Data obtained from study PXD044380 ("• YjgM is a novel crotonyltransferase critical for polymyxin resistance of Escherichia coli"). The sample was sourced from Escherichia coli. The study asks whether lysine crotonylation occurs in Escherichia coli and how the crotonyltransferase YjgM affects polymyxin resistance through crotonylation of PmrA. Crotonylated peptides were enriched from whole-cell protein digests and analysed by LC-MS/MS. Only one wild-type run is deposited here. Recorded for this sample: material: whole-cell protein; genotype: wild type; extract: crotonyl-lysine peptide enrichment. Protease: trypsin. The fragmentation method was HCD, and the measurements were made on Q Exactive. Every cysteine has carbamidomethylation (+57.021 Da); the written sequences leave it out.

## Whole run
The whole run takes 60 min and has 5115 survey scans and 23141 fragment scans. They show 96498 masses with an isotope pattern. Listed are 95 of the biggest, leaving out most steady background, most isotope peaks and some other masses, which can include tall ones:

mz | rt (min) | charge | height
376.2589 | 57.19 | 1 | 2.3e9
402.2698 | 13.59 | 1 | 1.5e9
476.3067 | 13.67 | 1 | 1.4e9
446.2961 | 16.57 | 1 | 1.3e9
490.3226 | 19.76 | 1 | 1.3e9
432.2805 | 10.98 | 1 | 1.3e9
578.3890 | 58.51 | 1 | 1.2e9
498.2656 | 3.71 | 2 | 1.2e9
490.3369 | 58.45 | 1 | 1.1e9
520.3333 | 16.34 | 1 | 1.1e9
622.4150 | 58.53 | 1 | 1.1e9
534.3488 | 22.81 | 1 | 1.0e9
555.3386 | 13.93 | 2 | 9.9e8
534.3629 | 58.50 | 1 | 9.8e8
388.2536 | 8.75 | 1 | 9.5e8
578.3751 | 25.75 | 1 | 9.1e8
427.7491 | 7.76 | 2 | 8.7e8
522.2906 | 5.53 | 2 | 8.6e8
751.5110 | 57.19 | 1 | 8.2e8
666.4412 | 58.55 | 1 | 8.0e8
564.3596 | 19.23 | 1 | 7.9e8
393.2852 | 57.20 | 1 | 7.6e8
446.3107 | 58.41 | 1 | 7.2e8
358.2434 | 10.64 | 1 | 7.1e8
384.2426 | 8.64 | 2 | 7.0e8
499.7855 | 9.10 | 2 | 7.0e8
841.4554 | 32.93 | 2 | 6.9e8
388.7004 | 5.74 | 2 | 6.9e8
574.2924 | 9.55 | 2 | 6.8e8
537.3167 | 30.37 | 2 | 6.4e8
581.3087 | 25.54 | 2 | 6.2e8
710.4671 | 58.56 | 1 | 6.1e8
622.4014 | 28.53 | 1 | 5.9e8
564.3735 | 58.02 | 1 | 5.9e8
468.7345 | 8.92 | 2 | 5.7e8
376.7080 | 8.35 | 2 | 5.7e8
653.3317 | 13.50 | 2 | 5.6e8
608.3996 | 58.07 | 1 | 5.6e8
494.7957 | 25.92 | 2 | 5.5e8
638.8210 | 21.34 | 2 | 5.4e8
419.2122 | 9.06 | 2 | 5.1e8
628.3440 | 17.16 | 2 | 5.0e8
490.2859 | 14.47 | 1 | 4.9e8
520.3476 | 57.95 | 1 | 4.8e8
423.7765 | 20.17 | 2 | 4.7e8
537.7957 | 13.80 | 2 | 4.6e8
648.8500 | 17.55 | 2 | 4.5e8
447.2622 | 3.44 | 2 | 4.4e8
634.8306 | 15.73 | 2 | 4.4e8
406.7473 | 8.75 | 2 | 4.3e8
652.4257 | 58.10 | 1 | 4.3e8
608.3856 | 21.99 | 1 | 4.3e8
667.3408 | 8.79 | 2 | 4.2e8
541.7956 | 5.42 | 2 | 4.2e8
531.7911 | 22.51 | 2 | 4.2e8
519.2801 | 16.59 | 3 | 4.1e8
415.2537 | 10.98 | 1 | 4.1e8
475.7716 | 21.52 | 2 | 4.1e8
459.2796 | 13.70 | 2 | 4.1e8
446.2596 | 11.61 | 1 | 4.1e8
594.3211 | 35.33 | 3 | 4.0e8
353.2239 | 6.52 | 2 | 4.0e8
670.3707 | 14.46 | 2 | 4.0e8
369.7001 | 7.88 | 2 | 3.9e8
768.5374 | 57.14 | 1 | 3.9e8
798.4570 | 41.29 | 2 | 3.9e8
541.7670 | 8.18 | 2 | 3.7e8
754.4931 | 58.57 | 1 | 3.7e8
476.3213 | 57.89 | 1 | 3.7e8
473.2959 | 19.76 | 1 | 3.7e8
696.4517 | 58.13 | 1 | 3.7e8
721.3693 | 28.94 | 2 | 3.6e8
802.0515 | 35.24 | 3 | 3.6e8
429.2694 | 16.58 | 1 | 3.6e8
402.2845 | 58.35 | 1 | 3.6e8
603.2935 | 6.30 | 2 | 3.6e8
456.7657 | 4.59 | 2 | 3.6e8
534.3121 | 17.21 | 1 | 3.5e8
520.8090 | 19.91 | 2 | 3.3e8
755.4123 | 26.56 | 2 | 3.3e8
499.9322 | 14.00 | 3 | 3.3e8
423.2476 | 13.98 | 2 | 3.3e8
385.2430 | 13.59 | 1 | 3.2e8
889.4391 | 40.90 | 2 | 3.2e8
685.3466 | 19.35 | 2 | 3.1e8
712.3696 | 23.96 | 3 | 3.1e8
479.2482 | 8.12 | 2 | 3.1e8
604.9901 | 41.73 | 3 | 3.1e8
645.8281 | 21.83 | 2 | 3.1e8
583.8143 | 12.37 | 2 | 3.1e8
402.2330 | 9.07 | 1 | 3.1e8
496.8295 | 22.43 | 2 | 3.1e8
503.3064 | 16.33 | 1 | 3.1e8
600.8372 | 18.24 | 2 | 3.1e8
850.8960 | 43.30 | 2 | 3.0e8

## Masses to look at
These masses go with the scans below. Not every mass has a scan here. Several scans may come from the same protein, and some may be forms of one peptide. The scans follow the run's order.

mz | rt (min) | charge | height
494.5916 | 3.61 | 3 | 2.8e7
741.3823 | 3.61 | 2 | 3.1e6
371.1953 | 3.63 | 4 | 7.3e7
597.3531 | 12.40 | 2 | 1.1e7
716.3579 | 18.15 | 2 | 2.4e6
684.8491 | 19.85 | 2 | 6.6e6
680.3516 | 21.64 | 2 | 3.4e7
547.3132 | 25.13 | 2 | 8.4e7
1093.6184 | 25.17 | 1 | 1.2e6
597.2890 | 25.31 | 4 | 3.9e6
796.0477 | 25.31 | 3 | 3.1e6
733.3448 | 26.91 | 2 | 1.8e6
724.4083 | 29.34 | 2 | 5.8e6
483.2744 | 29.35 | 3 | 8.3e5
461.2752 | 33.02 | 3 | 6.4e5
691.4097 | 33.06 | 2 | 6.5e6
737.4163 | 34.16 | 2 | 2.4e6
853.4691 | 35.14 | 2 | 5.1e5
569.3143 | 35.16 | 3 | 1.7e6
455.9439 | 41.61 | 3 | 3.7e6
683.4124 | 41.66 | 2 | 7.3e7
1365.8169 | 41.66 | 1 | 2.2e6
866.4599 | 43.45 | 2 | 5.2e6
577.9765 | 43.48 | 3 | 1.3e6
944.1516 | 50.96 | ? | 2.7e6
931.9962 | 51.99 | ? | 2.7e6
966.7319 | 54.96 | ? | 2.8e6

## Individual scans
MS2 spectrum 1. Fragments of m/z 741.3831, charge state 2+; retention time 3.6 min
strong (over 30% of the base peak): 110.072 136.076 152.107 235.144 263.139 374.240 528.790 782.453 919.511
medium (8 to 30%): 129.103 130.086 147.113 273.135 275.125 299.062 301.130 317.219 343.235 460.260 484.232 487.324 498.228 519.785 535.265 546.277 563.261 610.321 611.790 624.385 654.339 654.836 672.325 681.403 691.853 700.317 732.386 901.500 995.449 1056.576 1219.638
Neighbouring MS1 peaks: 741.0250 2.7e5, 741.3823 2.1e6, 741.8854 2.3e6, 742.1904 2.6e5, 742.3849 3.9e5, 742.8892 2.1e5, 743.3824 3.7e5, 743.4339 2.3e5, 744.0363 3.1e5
Peak assignments: 147.113: y1 +K, 317.219: y3 +GI, 374.240: y4 +G, 487.324: y5 +I, 624.385: y6 +H, 681.403: y7 +G, 782.453: y8 +T, 919.511: y9 +H, 460.260: y9^2+, 1056.576: y10 +H, 528.790: y10^2+, 1219.638: y11 +Y, 610.321: y11^2+, 691.853: y12^2+ +Y, 263.139: b2 +VY, 563.261: b4 +YH, 700.317: b5 +H, 995.449: b8 +TGH, 498.228: b8^2+, 611.790: b11^2+ +IGG, 129.103: y1-H2O, 130.086: y1-NH3, 901.500: y9-H2O, 519.785: y10-H2O^2+, 235.144: a2, 535.265: a4, 672.325: a5, 732.386: p-H2O^2+, 273.135: internal YH-CO, 275.125: internal HH, 301.130: internal YH, 110.072: immonium H, 136.076: immonium Y
Top hit: VYYHHTGHIGGIK 99%

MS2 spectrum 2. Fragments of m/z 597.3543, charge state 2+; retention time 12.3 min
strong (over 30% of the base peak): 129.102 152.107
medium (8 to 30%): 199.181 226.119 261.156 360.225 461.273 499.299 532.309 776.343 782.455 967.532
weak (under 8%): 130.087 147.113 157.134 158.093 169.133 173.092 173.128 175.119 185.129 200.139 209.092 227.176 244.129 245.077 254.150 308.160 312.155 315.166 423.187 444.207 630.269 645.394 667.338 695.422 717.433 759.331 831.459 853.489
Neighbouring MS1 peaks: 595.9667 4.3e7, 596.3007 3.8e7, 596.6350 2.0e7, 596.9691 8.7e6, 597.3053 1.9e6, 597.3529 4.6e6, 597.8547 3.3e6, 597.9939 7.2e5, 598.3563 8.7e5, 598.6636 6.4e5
Peak assignments: 175.119: y1 +R, 499.299: y5, 782.455: y7 +SK(cr), 853.489: y8 +A, 967.532: y9 +N, 227.176: b2 +IL, 158.093: y1-NH3, 199.181: a2, 226.119: internal GPA
Top hit: ILNASK(cr)GPAVR 99%

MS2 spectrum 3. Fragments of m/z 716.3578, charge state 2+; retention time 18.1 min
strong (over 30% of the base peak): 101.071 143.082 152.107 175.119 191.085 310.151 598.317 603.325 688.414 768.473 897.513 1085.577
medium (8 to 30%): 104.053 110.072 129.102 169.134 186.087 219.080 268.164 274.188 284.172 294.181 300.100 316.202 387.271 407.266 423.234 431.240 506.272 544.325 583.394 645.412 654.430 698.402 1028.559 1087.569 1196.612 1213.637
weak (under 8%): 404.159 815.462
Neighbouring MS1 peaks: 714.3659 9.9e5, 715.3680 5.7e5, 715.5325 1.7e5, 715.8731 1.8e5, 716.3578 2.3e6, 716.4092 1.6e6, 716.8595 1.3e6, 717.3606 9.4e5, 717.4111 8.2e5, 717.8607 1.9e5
Peak assignments: 175.119: y1 +R, 274.188: y2 +V, 387.271: y3 +I, 583.394: y4 +K(cr), 654.430: y5 +A, 768.473: y6 +N, 897.513: y7 +E, 1028.559: y8 +M, 1085.577: y9 +G, 1213.637: y10 +Q, 219.080: b2 +SM, 404.159: b4 +QG, 506.272: y8-NH3^2+, 1196.612: y10-NH3, 598.317: y10-H2O^2+, 191.085: a2, 186.087: internal QG, 268.164: internal AK(cr), 101.071: immonium Q, 104.053: immonium M
Top hit: SMQGMENAK(cr)IVR 90%

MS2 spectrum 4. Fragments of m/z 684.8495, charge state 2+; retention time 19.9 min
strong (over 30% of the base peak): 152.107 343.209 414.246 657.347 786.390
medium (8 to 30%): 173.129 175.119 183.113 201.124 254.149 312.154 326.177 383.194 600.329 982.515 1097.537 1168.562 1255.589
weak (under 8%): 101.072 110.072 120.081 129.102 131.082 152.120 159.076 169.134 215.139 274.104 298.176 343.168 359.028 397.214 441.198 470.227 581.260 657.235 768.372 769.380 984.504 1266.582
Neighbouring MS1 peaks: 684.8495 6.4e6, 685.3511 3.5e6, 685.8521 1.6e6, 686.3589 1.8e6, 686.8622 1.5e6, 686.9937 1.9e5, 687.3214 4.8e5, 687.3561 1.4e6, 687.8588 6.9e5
Peak assignments: 175.119: y1 +R, 343.209: y3 +PA, 414.246: y4 +A, 600.329: y5 +W, 657.347: y6 +G, 786.390: y7 +E, 982.515: y8 +K(cr), 1097.537: y9 +D, 201.124: b2 +LS, 769.380: b7, 768.372: y7-H2O, 183.113: b2-H2O, 254.149: b3-H2O, 173.129: a2, 131.082: internal SA-CO, 159.076: internal SA, 274.104: internal SAD, 312.154: internal DK(cr), 383.194: internal ADK(cr), 441.198: internal DK(cr)E, 470.227: internal SADK(cr)
Top hit: LSADK(cr)EGWAPAR 99%

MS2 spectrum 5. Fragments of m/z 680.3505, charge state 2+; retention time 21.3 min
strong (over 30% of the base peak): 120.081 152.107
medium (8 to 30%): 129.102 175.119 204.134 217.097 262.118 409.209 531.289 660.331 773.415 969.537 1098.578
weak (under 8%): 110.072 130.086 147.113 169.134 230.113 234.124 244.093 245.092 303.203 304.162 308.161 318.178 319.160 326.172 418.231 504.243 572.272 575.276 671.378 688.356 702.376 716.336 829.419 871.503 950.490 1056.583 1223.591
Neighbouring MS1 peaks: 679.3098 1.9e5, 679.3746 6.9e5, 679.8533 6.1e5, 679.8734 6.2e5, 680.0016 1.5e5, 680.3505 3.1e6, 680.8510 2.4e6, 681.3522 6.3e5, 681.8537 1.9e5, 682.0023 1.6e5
Peak assignments: 175.119: y1 +R, 304.162: y2 +E, 531.289: y4 +NI, 660.331: y5 +E, 773.415: y6 +L, 969.537: y7 +K(cr), 1098.578: y8 +E, 262.118: b2 +FN, 245.092: b2-NH3, 234.124: a2, 120.081: immonium F
Top hit: FNEK(cr)LENIER 99%

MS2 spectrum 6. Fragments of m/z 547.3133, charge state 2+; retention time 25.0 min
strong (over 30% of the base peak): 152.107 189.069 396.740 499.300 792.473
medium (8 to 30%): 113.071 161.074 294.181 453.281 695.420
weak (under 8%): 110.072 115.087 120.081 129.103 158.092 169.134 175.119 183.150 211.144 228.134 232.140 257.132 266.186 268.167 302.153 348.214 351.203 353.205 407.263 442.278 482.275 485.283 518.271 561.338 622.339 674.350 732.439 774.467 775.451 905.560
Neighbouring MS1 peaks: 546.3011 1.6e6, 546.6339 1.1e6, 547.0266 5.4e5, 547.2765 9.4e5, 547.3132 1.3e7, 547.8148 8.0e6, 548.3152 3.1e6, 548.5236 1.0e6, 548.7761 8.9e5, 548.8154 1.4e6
Peak assignments: 175.119: y1 +R, 232.140: y2 +G, 442.278: y4 +PL, 499.300: y5 +G, 695.420: y6 +K(cr), 348.214: y6^2+, 792.473: y7 +P, 396.740: y7^2+, 905.560: y8 +L, 453.281: y8^2+, 189.069: b2 +GM, 302.153: b3 +L, 158.092: y1-NH3, 482.275: y5-NH3, 775.451: y7-NH3, 161.074: a2, 183.150: internal LP-CO, 211.144: internal LP, 266.186: internal PK(cr)-CO, 268.167: internal GPL, 294.181: internal PK(cr), 351.203: internal PK(cr)G, 407.263: internal LPK(cr), 561.338: internal PK(cr)GPL
Top hit: GMLPK(cr)GPLGR 99%

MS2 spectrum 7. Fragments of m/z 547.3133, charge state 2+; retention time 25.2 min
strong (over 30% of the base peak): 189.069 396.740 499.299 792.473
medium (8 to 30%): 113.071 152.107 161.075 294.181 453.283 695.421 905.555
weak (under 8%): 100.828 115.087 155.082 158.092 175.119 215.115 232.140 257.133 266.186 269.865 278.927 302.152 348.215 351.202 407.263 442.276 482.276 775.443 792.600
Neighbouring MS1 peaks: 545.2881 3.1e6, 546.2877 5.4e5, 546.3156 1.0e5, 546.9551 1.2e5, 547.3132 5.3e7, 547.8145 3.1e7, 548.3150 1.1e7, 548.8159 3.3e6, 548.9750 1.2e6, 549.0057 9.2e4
The same precursor as scan 6 and at about the same time. Shared peaks include scan 6's y4, y5, y6, y6^2+, y7, y7^2+, y8 and y8^2+.
Peak assignments: 175.119: y1 +R, 232.140: y2 +G, 442.276: y4 +PL, 499.299: y5 +G, 695.421: y6 +K(cr), 348.215: y6^2+, 792.473: y7 +P, 396.740: y7^2+, 905.555: y8 +L, 453.283: y8^2+, 189.069: b2 +GM, 302.152: b3 +L, 158.092: y1-NH3, 215.115: y2-NH3, 482.276: y5-NH3, 775.443: y7-NH3, 161.075: a2, 155.082: internal GP, 266.186: internal PK(cr)-CO, 294.181: internal PK(cr), 351.202: internal PK(cr)G, 407.263: internal LPK(cr)
Top hit: GMLPK(cr)GPLGR 99%

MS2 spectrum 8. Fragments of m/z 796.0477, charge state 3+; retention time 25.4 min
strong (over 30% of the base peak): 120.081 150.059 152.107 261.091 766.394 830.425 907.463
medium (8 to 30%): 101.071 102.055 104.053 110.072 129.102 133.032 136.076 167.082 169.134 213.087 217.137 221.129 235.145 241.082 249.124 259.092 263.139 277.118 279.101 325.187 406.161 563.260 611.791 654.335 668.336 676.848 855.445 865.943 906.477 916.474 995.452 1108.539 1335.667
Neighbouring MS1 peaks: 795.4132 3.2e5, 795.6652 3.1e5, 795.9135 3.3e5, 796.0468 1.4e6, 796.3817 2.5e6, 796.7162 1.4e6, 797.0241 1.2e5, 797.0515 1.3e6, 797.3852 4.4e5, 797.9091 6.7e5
Compared with scan 1, this peptide measures about 904.37 Da heavier. Recurring here: scan 1's b2, b4, b8 and b11^2+.
Peak assignments: 150.059: y1 +M, 279.101: y2 +E, 263.139: b2 +VY, 563.260: b4 +YH, 995.452: b8, 1108.539: b9 +I, 611.791: b11^2+ +GG, 1335.667: b12 +I, 668.336: b12^2+, 766.394: b13^2+ +K(cr), 830.425: b14^2+ +Q, 865.943: b15^2+ +A, 916.474: b16^2+ +T, 261.091: y2-H2O, 907.463: b16-H2O^2+, 235.145: a2, 221.129: internal TF-CO, 241.082: internal EE-H2O, 249.124: internal TF, 259.092: internal EE, 277.118: internal FE, 325.187: internal K(cr)Q, 406.161: internal FEE, 101.071: immonium Q, 102.055: immonium E, 104.053: immonium M, 110.072: immonium H, 120.081: immonium F, 136.076: immonium Y
Top hit: VYYHHTGHIGGIK(cr)QATFEEM 90%

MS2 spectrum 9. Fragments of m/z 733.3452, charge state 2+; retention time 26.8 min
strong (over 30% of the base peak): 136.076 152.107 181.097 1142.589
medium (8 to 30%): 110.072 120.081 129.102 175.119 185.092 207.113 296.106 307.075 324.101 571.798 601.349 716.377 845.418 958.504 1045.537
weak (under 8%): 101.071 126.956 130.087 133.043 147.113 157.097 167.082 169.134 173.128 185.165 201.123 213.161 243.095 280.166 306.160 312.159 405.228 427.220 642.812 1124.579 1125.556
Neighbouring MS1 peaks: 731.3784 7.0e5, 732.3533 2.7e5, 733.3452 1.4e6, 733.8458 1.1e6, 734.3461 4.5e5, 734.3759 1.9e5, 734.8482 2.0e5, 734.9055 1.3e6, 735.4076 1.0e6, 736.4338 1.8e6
Peak assignments: 175.119: y1 +R, 306.160: y2 +M, 405.228: y3 +V, 601.349: y4 +K(cr), 716.377: y5 +D, 845.418: y6 +E, 958.504: y7 +I, 1045.537: y8 +S, 1142.589: y9 +P, 571.798: y9^2+, 324.101: b2 +YC, 1124.579: y9-H2O, 1125.556: y9-NH3, 642.812: y10-H2O^2+, 296.106: a2, 157.097: internal PS-CO, 167.082: internal PS-H2O, 173.128: internal SI-CO, 185.092: internal PS, 201.123: internal SI, 427.220: internal PSIE, 133.043: immonium C(cam), 136.076: immonium Y
Top hit: YCPSIEDK(cr)VMR 99%

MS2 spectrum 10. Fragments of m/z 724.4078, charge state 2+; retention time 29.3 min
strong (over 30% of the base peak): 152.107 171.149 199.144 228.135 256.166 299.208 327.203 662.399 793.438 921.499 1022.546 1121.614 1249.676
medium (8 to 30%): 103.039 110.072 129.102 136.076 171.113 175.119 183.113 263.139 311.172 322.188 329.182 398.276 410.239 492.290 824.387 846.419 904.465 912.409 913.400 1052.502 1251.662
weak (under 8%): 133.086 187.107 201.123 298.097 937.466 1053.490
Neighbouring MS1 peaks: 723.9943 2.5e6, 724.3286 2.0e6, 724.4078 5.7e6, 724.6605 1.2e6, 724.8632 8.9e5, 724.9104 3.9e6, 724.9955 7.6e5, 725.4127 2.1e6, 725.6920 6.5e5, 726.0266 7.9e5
Peak assignments: 175.119: y1 +R, 322.188: y2 +F, 492.290: y3 +K(ac), 662.399: y5 +GL, 793.438: y6 +M, 921.499: y7 +Q, 1022.546: y8 +T, 1121.614: y9 +V, 1249.676: y11 +GA, 199.144: b2 +VV, 256.166: b3 +G, 327.203: b4 +A, 904.465: y7-NH3, 171.149: a2, 299.208: a4, 171.113: internal AV, 183.113: internal VT-H2O, 201.123: internal VT, 228.135: internal VGA, 311.172: internal VTQ-H2O, 329.182: internal VTQ
Top hit: VVGAVTQMGLK(ac)FR 90%

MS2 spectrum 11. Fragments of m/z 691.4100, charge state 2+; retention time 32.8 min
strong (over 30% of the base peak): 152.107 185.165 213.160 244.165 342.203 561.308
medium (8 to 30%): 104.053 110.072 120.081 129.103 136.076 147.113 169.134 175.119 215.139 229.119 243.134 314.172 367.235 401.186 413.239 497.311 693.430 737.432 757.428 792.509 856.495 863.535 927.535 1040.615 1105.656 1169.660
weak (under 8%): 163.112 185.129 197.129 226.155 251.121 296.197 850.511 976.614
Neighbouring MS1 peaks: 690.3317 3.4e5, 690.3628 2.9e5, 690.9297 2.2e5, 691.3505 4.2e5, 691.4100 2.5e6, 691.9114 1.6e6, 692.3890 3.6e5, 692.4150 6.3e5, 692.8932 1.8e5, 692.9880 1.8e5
Peak assignments: 147.113: y1 +K, 244.165: y2 +P, 561.308: y5 +GM(ox)L, 757.428: y6 +K(cr), 856.495: y7 +V, 927.535: y8 +A, 1040.615: y9 +I, 1169.660: y10 +E, 213.160: b2 +VI, 342.203: b3 +E, 129.103: y1-H2O, 226.155: y2-H2O, 497.311: y5-CH4SO, 693.430: y6-CH4SO, 863.535: y8-CH4SO, 976.614: y9-CH4SO, 1105.656: y10-CH4SO, 185.165: a2, 185.129: internal IA, 215.139: internal IE-CO, 243.134: internal IE, 296.197: internal VK(cr), 314.172: internal EIA, 367.235: internal AVK(cr), 401.186: internal K(cr)GM(ox), 413.239: internal EIAV, 104.053: immonium M
Top hit: VIEIAVK(cr)GM(ox)LPK 99%

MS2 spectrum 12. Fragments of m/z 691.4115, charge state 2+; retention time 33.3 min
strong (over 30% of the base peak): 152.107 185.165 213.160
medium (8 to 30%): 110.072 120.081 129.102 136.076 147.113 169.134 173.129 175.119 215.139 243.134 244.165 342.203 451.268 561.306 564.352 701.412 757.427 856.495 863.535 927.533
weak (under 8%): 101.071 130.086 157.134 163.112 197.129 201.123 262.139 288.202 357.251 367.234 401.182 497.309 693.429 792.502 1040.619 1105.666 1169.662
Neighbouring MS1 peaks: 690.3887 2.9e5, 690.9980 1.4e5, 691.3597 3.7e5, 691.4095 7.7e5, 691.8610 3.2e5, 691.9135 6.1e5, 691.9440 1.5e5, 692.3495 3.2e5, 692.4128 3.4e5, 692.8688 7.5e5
The same precursor as scan 11. The peaks in common include scan 11's y1, y2, y5, y6, y7, y8, y9 and y10.
Peak assignments: 147.113: y1 +K, 244.165: y2 +P, 357.251: y3 +L, 561.306: y5 +GM(ox), 757.427: y6 +K(cr), 856.495: y7 +V, 927.533: y8 +A, 1040.619: y9 +I, 1169.662: y10 +E, 213.160: b2 +VI, 342.203: b3 +E, 129.102: y1-H2O, 130.086: y1-NH3, 497.309: y5-CH4SO, 693.429: y6-CH4SO, 792.502: y7-CH4SO, 863.535: y8-CH4SO, 1105.666: y10-CH4SO, 185.165: a2, 367.234: internal AVK(cr)
Top hit: VIEIAVK(cr)GM(ox)LPK 99%

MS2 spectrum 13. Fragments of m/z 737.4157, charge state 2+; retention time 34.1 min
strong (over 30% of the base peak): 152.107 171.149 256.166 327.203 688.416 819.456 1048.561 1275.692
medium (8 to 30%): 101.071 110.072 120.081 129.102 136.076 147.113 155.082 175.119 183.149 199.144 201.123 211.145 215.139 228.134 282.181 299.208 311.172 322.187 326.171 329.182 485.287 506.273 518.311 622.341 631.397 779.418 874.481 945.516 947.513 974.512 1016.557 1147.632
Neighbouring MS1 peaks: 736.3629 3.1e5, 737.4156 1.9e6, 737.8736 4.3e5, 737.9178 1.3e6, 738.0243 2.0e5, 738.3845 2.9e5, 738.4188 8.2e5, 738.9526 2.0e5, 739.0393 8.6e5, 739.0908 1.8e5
Compared with scan 10, this peptide measures about 26.02 Da heavier. Recurring here: that scan's b2, b3, b4, y1 and y2. Shifted by that mass: scan 10's y3 to 518.311, y5 to 688.416, y6 to 819.456, y7 to 947.513, y8 to 1048.561.
Peak assignments: 175.119: y1 +R, 322.187: y2 +F, 518.311: y3 +K(cr), 631.397: y4 +L, 688.416: y5 +G, 819.456: y6 +M, 947.513: y7 +Q, 1048.561: y8 +T, 1147.632: y9 +V, 1275.692: y11 +GA, 199.144: b2 +VV, 256.166: b3 +G, 327.203: b4 +A, 171.149: a2, 299.208: a4, 201.123: internal VT, 228.134: internal VGA, 311.172: internal VTQ-H2O, 329.182: internal VTQ, 101.071: immonium Q, 120.081: immonium F
Top hit: VVGAVTQMGLK(cr)FR 99%

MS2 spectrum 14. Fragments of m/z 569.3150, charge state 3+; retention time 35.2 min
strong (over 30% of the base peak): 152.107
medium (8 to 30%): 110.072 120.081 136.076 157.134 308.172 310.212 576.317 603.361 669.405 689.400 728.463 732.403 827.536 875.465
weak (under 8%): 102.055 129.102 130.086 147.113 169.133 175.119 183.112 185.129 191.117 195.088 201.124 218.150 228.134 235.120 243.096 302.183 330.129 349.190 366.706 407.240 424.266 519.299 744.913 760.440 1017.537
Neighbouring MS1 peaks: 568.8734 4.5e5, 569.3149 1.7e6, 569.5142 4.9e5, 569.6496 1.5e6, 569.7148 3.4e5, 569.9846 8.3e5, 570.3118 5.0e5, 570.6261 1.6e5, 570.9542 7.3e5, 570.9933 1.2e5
Peak assignments: 147.113: y1 +K, 218.150: y2 +A, 349.190: y3 +M, 519.299: y5 +GL, 576.317: y6 +G, 689.400: y7 +L, 760.440: y8 +A, 875.465: y9 +D, 195.088: b2 +GH, 308.172: b3 +L, 407.240: b4 +V, 603.361: b5 +K(cr), 302.183: b5^2+, 732.403: b6 +E, 366.706: b6^2+, 1017.537: b9 +VDA, 129.102: y1-H2O, 130.086: y1-NH3, 201.124: y2-NH3, 228.134: internal LGG, 102.055: immonium E, 110.072: immonium H
Top hit: GHLVK(cr)EVDALGGLMAK 99%

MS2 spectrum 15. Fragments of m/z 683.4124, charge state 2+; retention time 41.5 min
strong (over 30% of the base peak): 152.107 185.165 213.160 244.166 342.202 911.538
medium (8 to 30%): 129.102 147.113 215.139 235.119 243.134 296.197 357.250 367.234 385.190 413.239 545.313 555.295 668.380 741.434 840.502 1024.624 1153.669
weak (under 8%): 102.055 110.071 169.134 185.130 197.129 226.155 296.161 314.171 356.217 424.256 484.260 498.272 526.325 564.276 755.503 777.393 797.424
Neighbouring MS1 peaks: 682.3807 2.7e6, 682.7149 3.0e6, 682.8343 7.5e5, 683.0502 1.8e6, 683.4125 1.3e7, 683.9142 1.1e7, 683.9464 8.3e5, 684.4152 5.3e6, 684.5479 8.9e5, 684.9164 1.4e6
Against scan 11, this peptide measures about 16.00 Da lighter. The peaks in common include that scan's b2, b3, y1 and y2. Moved by the same mass: that scan's y5 to 545.313, y6 to 741.434, y7 to 840.502, y8 to 911.538, y9 to 1024.624.
Peak assignments: 147.113: y1 +K, 244.166: y2 +P, 357.250: y3 +L, 545.313: y5 +GM, 741.434: y6 +K(cr), 840.502: y7 +V, 911.538: y8 +A, 1024.624: y9 +I, 1153.669: y10 +E, 213.160: b2 +VI, 342.202: b3 +E, 526.325: b5 +IA, 129.102: y1-H2O, 226.155: y2-H2O, 185.165: a2, 185.130: internal IA, 215.139: internal IE-CO, 243.134: internal IE, 296.161: internal EIA-H2O, 296.197: internal VK(cr), 314.171: internal EIA, 356.217: internal IEI, 367.234: internal AVK(cr), 385.190: internal K(cr)GM, 413.239: internal EIAV, 424.256: internal AVK(cr)G, 484.260: internal VK(cr)GM, 498.272: internal K(cr)GML, 102.055: immonium E
Top hit: VIEIAVK(cr)GMLPK 99%

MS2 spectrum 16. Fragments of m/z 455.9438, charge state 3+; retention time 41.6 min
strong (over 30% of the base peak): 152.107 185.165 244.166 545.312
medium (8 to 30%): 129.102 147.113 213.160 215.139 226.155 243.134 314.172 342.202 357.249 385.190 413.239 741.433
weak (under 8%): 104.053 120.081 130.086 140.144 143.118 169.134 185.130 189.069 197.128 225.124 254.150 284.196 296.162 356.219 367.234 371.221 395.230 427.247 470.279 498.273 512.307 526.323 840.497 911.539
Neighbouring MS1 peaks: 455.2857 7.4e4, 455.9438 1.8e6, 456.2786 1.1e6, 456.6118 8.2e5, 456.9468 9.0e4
Same neutral mass as scan 15, at another charge and at about the same time. The peaks in common include scan 15's b5, y1, y2, y3, y5, y6, y7 and y8.
Peak assignments: 147.113: y1 +K, 244.166: y2 +P, 357.249: y3 +L, 545.312: y5 +GM, 741.433: y6 +K(cr), 371.221: y6^2+, 840.497: y7 +V, 911.539: y8 +A, 213.160: b2 +VI, 342.202: b3 +E, 526.323: b5 +IA, 129.102: y1-H2O, 130.086: y1-NH3, 226.155: y2-H2O, 470.279: y4-H2O, 185.165: a2, 185.130: internal IA, 189.069: internal GM, 215.139: internal IE-CO, 225.124: internal IE-H2O, 243.134: internal IE, 254.150: internal K(cr)G, 284.196: internal IAV, 296.162: internal EIA-H2O, 314.172: internal EIA, 356.219: internal IEI, 367.234: internal AVK(cr), 385.190: internal K(cr)GM, 413.239: internal EIAV, 498.273: internal K(cr)GML, 104.053: immonium M
Top hit: VIEIAVK(cr)GMLPK 99%

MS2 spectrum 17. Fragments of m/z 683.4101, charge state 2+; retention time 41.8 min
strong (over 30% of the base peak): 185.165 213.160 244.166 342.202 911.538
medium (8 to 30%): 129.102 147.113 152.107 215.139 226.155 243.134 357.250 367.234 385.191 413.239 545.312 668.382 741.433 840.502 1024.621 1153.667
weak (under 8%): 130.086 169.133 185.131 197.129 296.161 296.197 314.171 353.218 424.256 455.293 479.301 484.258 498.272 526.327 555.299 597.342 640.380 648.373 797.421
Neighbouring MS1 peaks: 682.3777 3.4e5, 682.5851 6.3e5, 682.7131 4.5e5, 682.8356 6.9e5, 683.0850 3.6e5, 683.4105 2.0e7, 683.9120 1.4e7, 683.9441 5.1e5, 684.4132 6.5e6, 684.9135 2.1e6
Same neutral mass as scan 16, at another charge and at about the same time. The peaks in common include scan 16's b5, y1, y2, y3, y5, y6, y7 and y8.
Peak assignments: 147.113: y1 +K, 244.166: y2 +P, 357.250: y3 +L, 545.312: y5 +GM, 741.433: y6 +K(cr), 840.502: y7 +V, 911.538: y8 +A, 1024.621: y9 +I, 1153.667: y10 +E, 213.160: b2 +VI, 342.202: b3 +E, 526.327: b5 +IA, 129.102: y1-H2O, 130.086: y1-NH3, 226.155: y2-H2O, 185.165: a2, 215.139: internal IE-CO, 243.134: internal IE, 296.161: internal EIA-H2O, 296.197: internal VK(cr), 314.171: internal EIA, 353.218: internal VK(cr)G, 367.234: internal AVK(cr), 385.191: internal K(cr)GM, 413.239: internal EIAV, 424.256: internal AVK(cr)G, 484.258: internal VK(cr)GM, 498.272: internal K(cr)GML
Top hit: VIEIAVK(cr)GMLPK 99%

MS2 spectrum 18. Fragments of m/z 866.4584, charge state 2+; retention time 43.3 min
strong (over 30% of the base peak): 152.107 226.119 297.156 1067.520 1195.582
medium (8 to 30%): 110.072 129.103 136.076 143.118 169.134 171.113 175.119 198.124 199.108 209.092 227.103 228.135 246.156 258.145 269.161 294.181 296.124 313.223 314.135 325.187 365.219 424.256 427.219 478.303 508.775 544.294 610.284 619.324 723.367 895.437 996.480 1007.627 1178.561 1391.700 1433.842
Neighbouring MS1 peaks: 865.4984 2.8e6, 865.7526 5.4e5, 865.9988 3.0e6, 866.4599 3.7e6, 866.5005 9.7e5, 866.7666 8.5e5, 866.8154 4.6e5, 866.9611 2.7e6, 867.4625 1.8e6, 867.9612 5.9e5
Peak assignments: 175.119: y1 +R, 246.156: y2 +A, 619.324: y5 +EMI, 895.437: y7 +FE, 996.480: y8 +T, 1067.520: y9 +A, 1195.582: y10 +Q, 1391.700: y11 +K(cr), 171.113: b2 +IG, 228.135: b3 +G, 1178.561: y10-NH3, 143.118: a2, 424.256: internal GGIK(cr)
Top hit: IGGIK(cr)QATFEEMIAR 90%

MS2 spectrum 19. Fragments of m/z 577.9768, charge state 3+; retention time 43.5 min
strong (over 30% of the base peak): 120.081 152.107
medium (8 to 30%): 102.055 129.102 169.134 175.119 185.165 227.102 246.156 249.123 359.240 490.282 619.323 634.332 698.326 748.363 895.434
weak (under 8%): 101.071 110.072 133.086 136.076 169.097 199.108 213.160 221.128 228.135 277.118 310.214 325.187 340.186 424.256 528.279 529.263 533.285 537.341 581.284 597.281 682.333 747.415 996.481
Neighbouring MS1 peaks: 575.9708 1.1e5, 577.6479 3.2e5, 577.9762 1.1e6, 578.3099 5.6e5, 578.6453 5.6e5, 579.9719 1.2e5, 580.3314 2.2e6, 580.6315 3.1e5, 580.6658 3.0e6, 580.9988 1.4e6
The same neutral mass as scan 18, in a different charge state and at about the same time. Shared peaks include that scan's b3, y1, y2, y5, y7 and y8.
Peak assignments: 175.119: y1 +R, 246.156: y2 +A, 359.240: y3 +I, 490.282: y4 +M, 619.323: y5 +E, 748.363: y6 +E, 895.434: y7 +F, 996.481: y8 +T, 228.135: b3 +IGG, 537.341: b5 +IK(cr), 424.256: internal GGIK(cr), 101.071: immonium Q, 102.055: immonium E, 120.081: immonium F
Top hit: IGGIK(cr)QATFEEMIAR 90%

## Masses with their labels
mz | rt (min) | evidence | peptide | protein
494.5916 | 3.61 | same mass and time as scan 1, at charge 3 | VYYHHTGHIGGIK | rplM
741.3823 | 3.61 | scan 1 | VYYHHTGHIGGIK | rplM
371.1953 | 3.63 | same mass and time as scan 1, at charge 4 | VYYHHTGHIGGIK | rplM
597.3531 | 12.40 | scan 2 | ILNASK(cr)GPAVR | mnmG
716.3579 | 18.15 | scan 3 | SMQGMENAK(cr)IVR | mnmG
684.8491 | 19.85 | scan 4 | LSADK(cr)EGWAPAR | mnmG
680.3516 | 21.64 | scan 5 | FNEK(cr)LENIER | mnmG
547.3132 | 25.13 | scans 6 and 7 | GMLPK(cr)GPLGR | rplM
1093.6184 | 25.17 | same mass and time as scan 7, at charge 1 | GMLPK(cr)GPLGR | rplM
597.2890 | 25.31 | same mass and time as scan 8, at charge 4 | VYYHHTGHIGGIK(cr)QATFEEM | rplM
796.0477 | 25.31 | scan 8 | VYYHHTGHIGGIK(cr)QATFEEM | rplM
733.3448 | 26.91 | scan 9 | YCPSIEDK(cr)VMR | mnmG
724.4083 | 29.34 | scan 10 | VVGAVTQMGLK(ac)FR | mnmG
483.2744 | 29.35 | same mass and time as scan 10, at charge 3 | VVGAVTQMGLK(ac)FR | mnmG
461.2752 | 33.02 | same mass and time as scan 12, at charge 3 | VIEIAVK(cr)GM(ox)LPK | rplM
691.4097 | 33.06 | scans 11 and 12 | VIEIAVK(cr)GM(ox)LPK | rplM
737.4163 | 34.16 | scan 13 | VVGAVTQMGLK(cr)FR | mnmG
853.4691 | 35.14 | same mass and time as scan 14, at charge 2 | GHLVK(cr)EVDALGGLMAK | mnmG
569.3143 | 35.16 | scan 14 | GHLVK(cr)EVDALGGLMAK | mnmG
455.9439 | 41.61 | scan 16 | VIEIAVK(cr)GMLPK | rplM
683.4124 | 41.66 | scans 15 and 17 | VIEIAVK(cr)GMLPK | rplM
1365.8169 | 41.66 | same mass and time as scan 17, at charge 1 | VIEIAVK(cr)GMLPK | rplM
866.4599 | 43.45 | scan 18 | IGGIK(cr)QATFEEMIAR | rplM
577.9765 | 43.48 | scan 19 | IGGIK(cr)QATFEEMIAR | rplM
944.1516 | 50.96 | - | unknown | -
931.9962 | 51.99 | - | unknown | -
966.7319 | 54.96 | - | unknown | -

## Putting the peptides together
- Scans 1, 6, 7, 8, 11, 12, 15, 16, 17, 18 and 19: 5 peptides of Large ribosomal subunit protein uL13 (rplM, P0AA12). These scans cover residues 73-95 and 100-116 of its 142 residues.
- Scans 2, 3, 4, 5, 9, 10, 13 and 14: 7 peptides of tRNA uridine 5-carboxymethylaminomethyl modification enzyme MnmG (mnmG, P0A6U3). These scans cover residues 57-72, 83-93, 135-147, 276-286, 327-338, 394-405 and 466-475 of its 629 residues.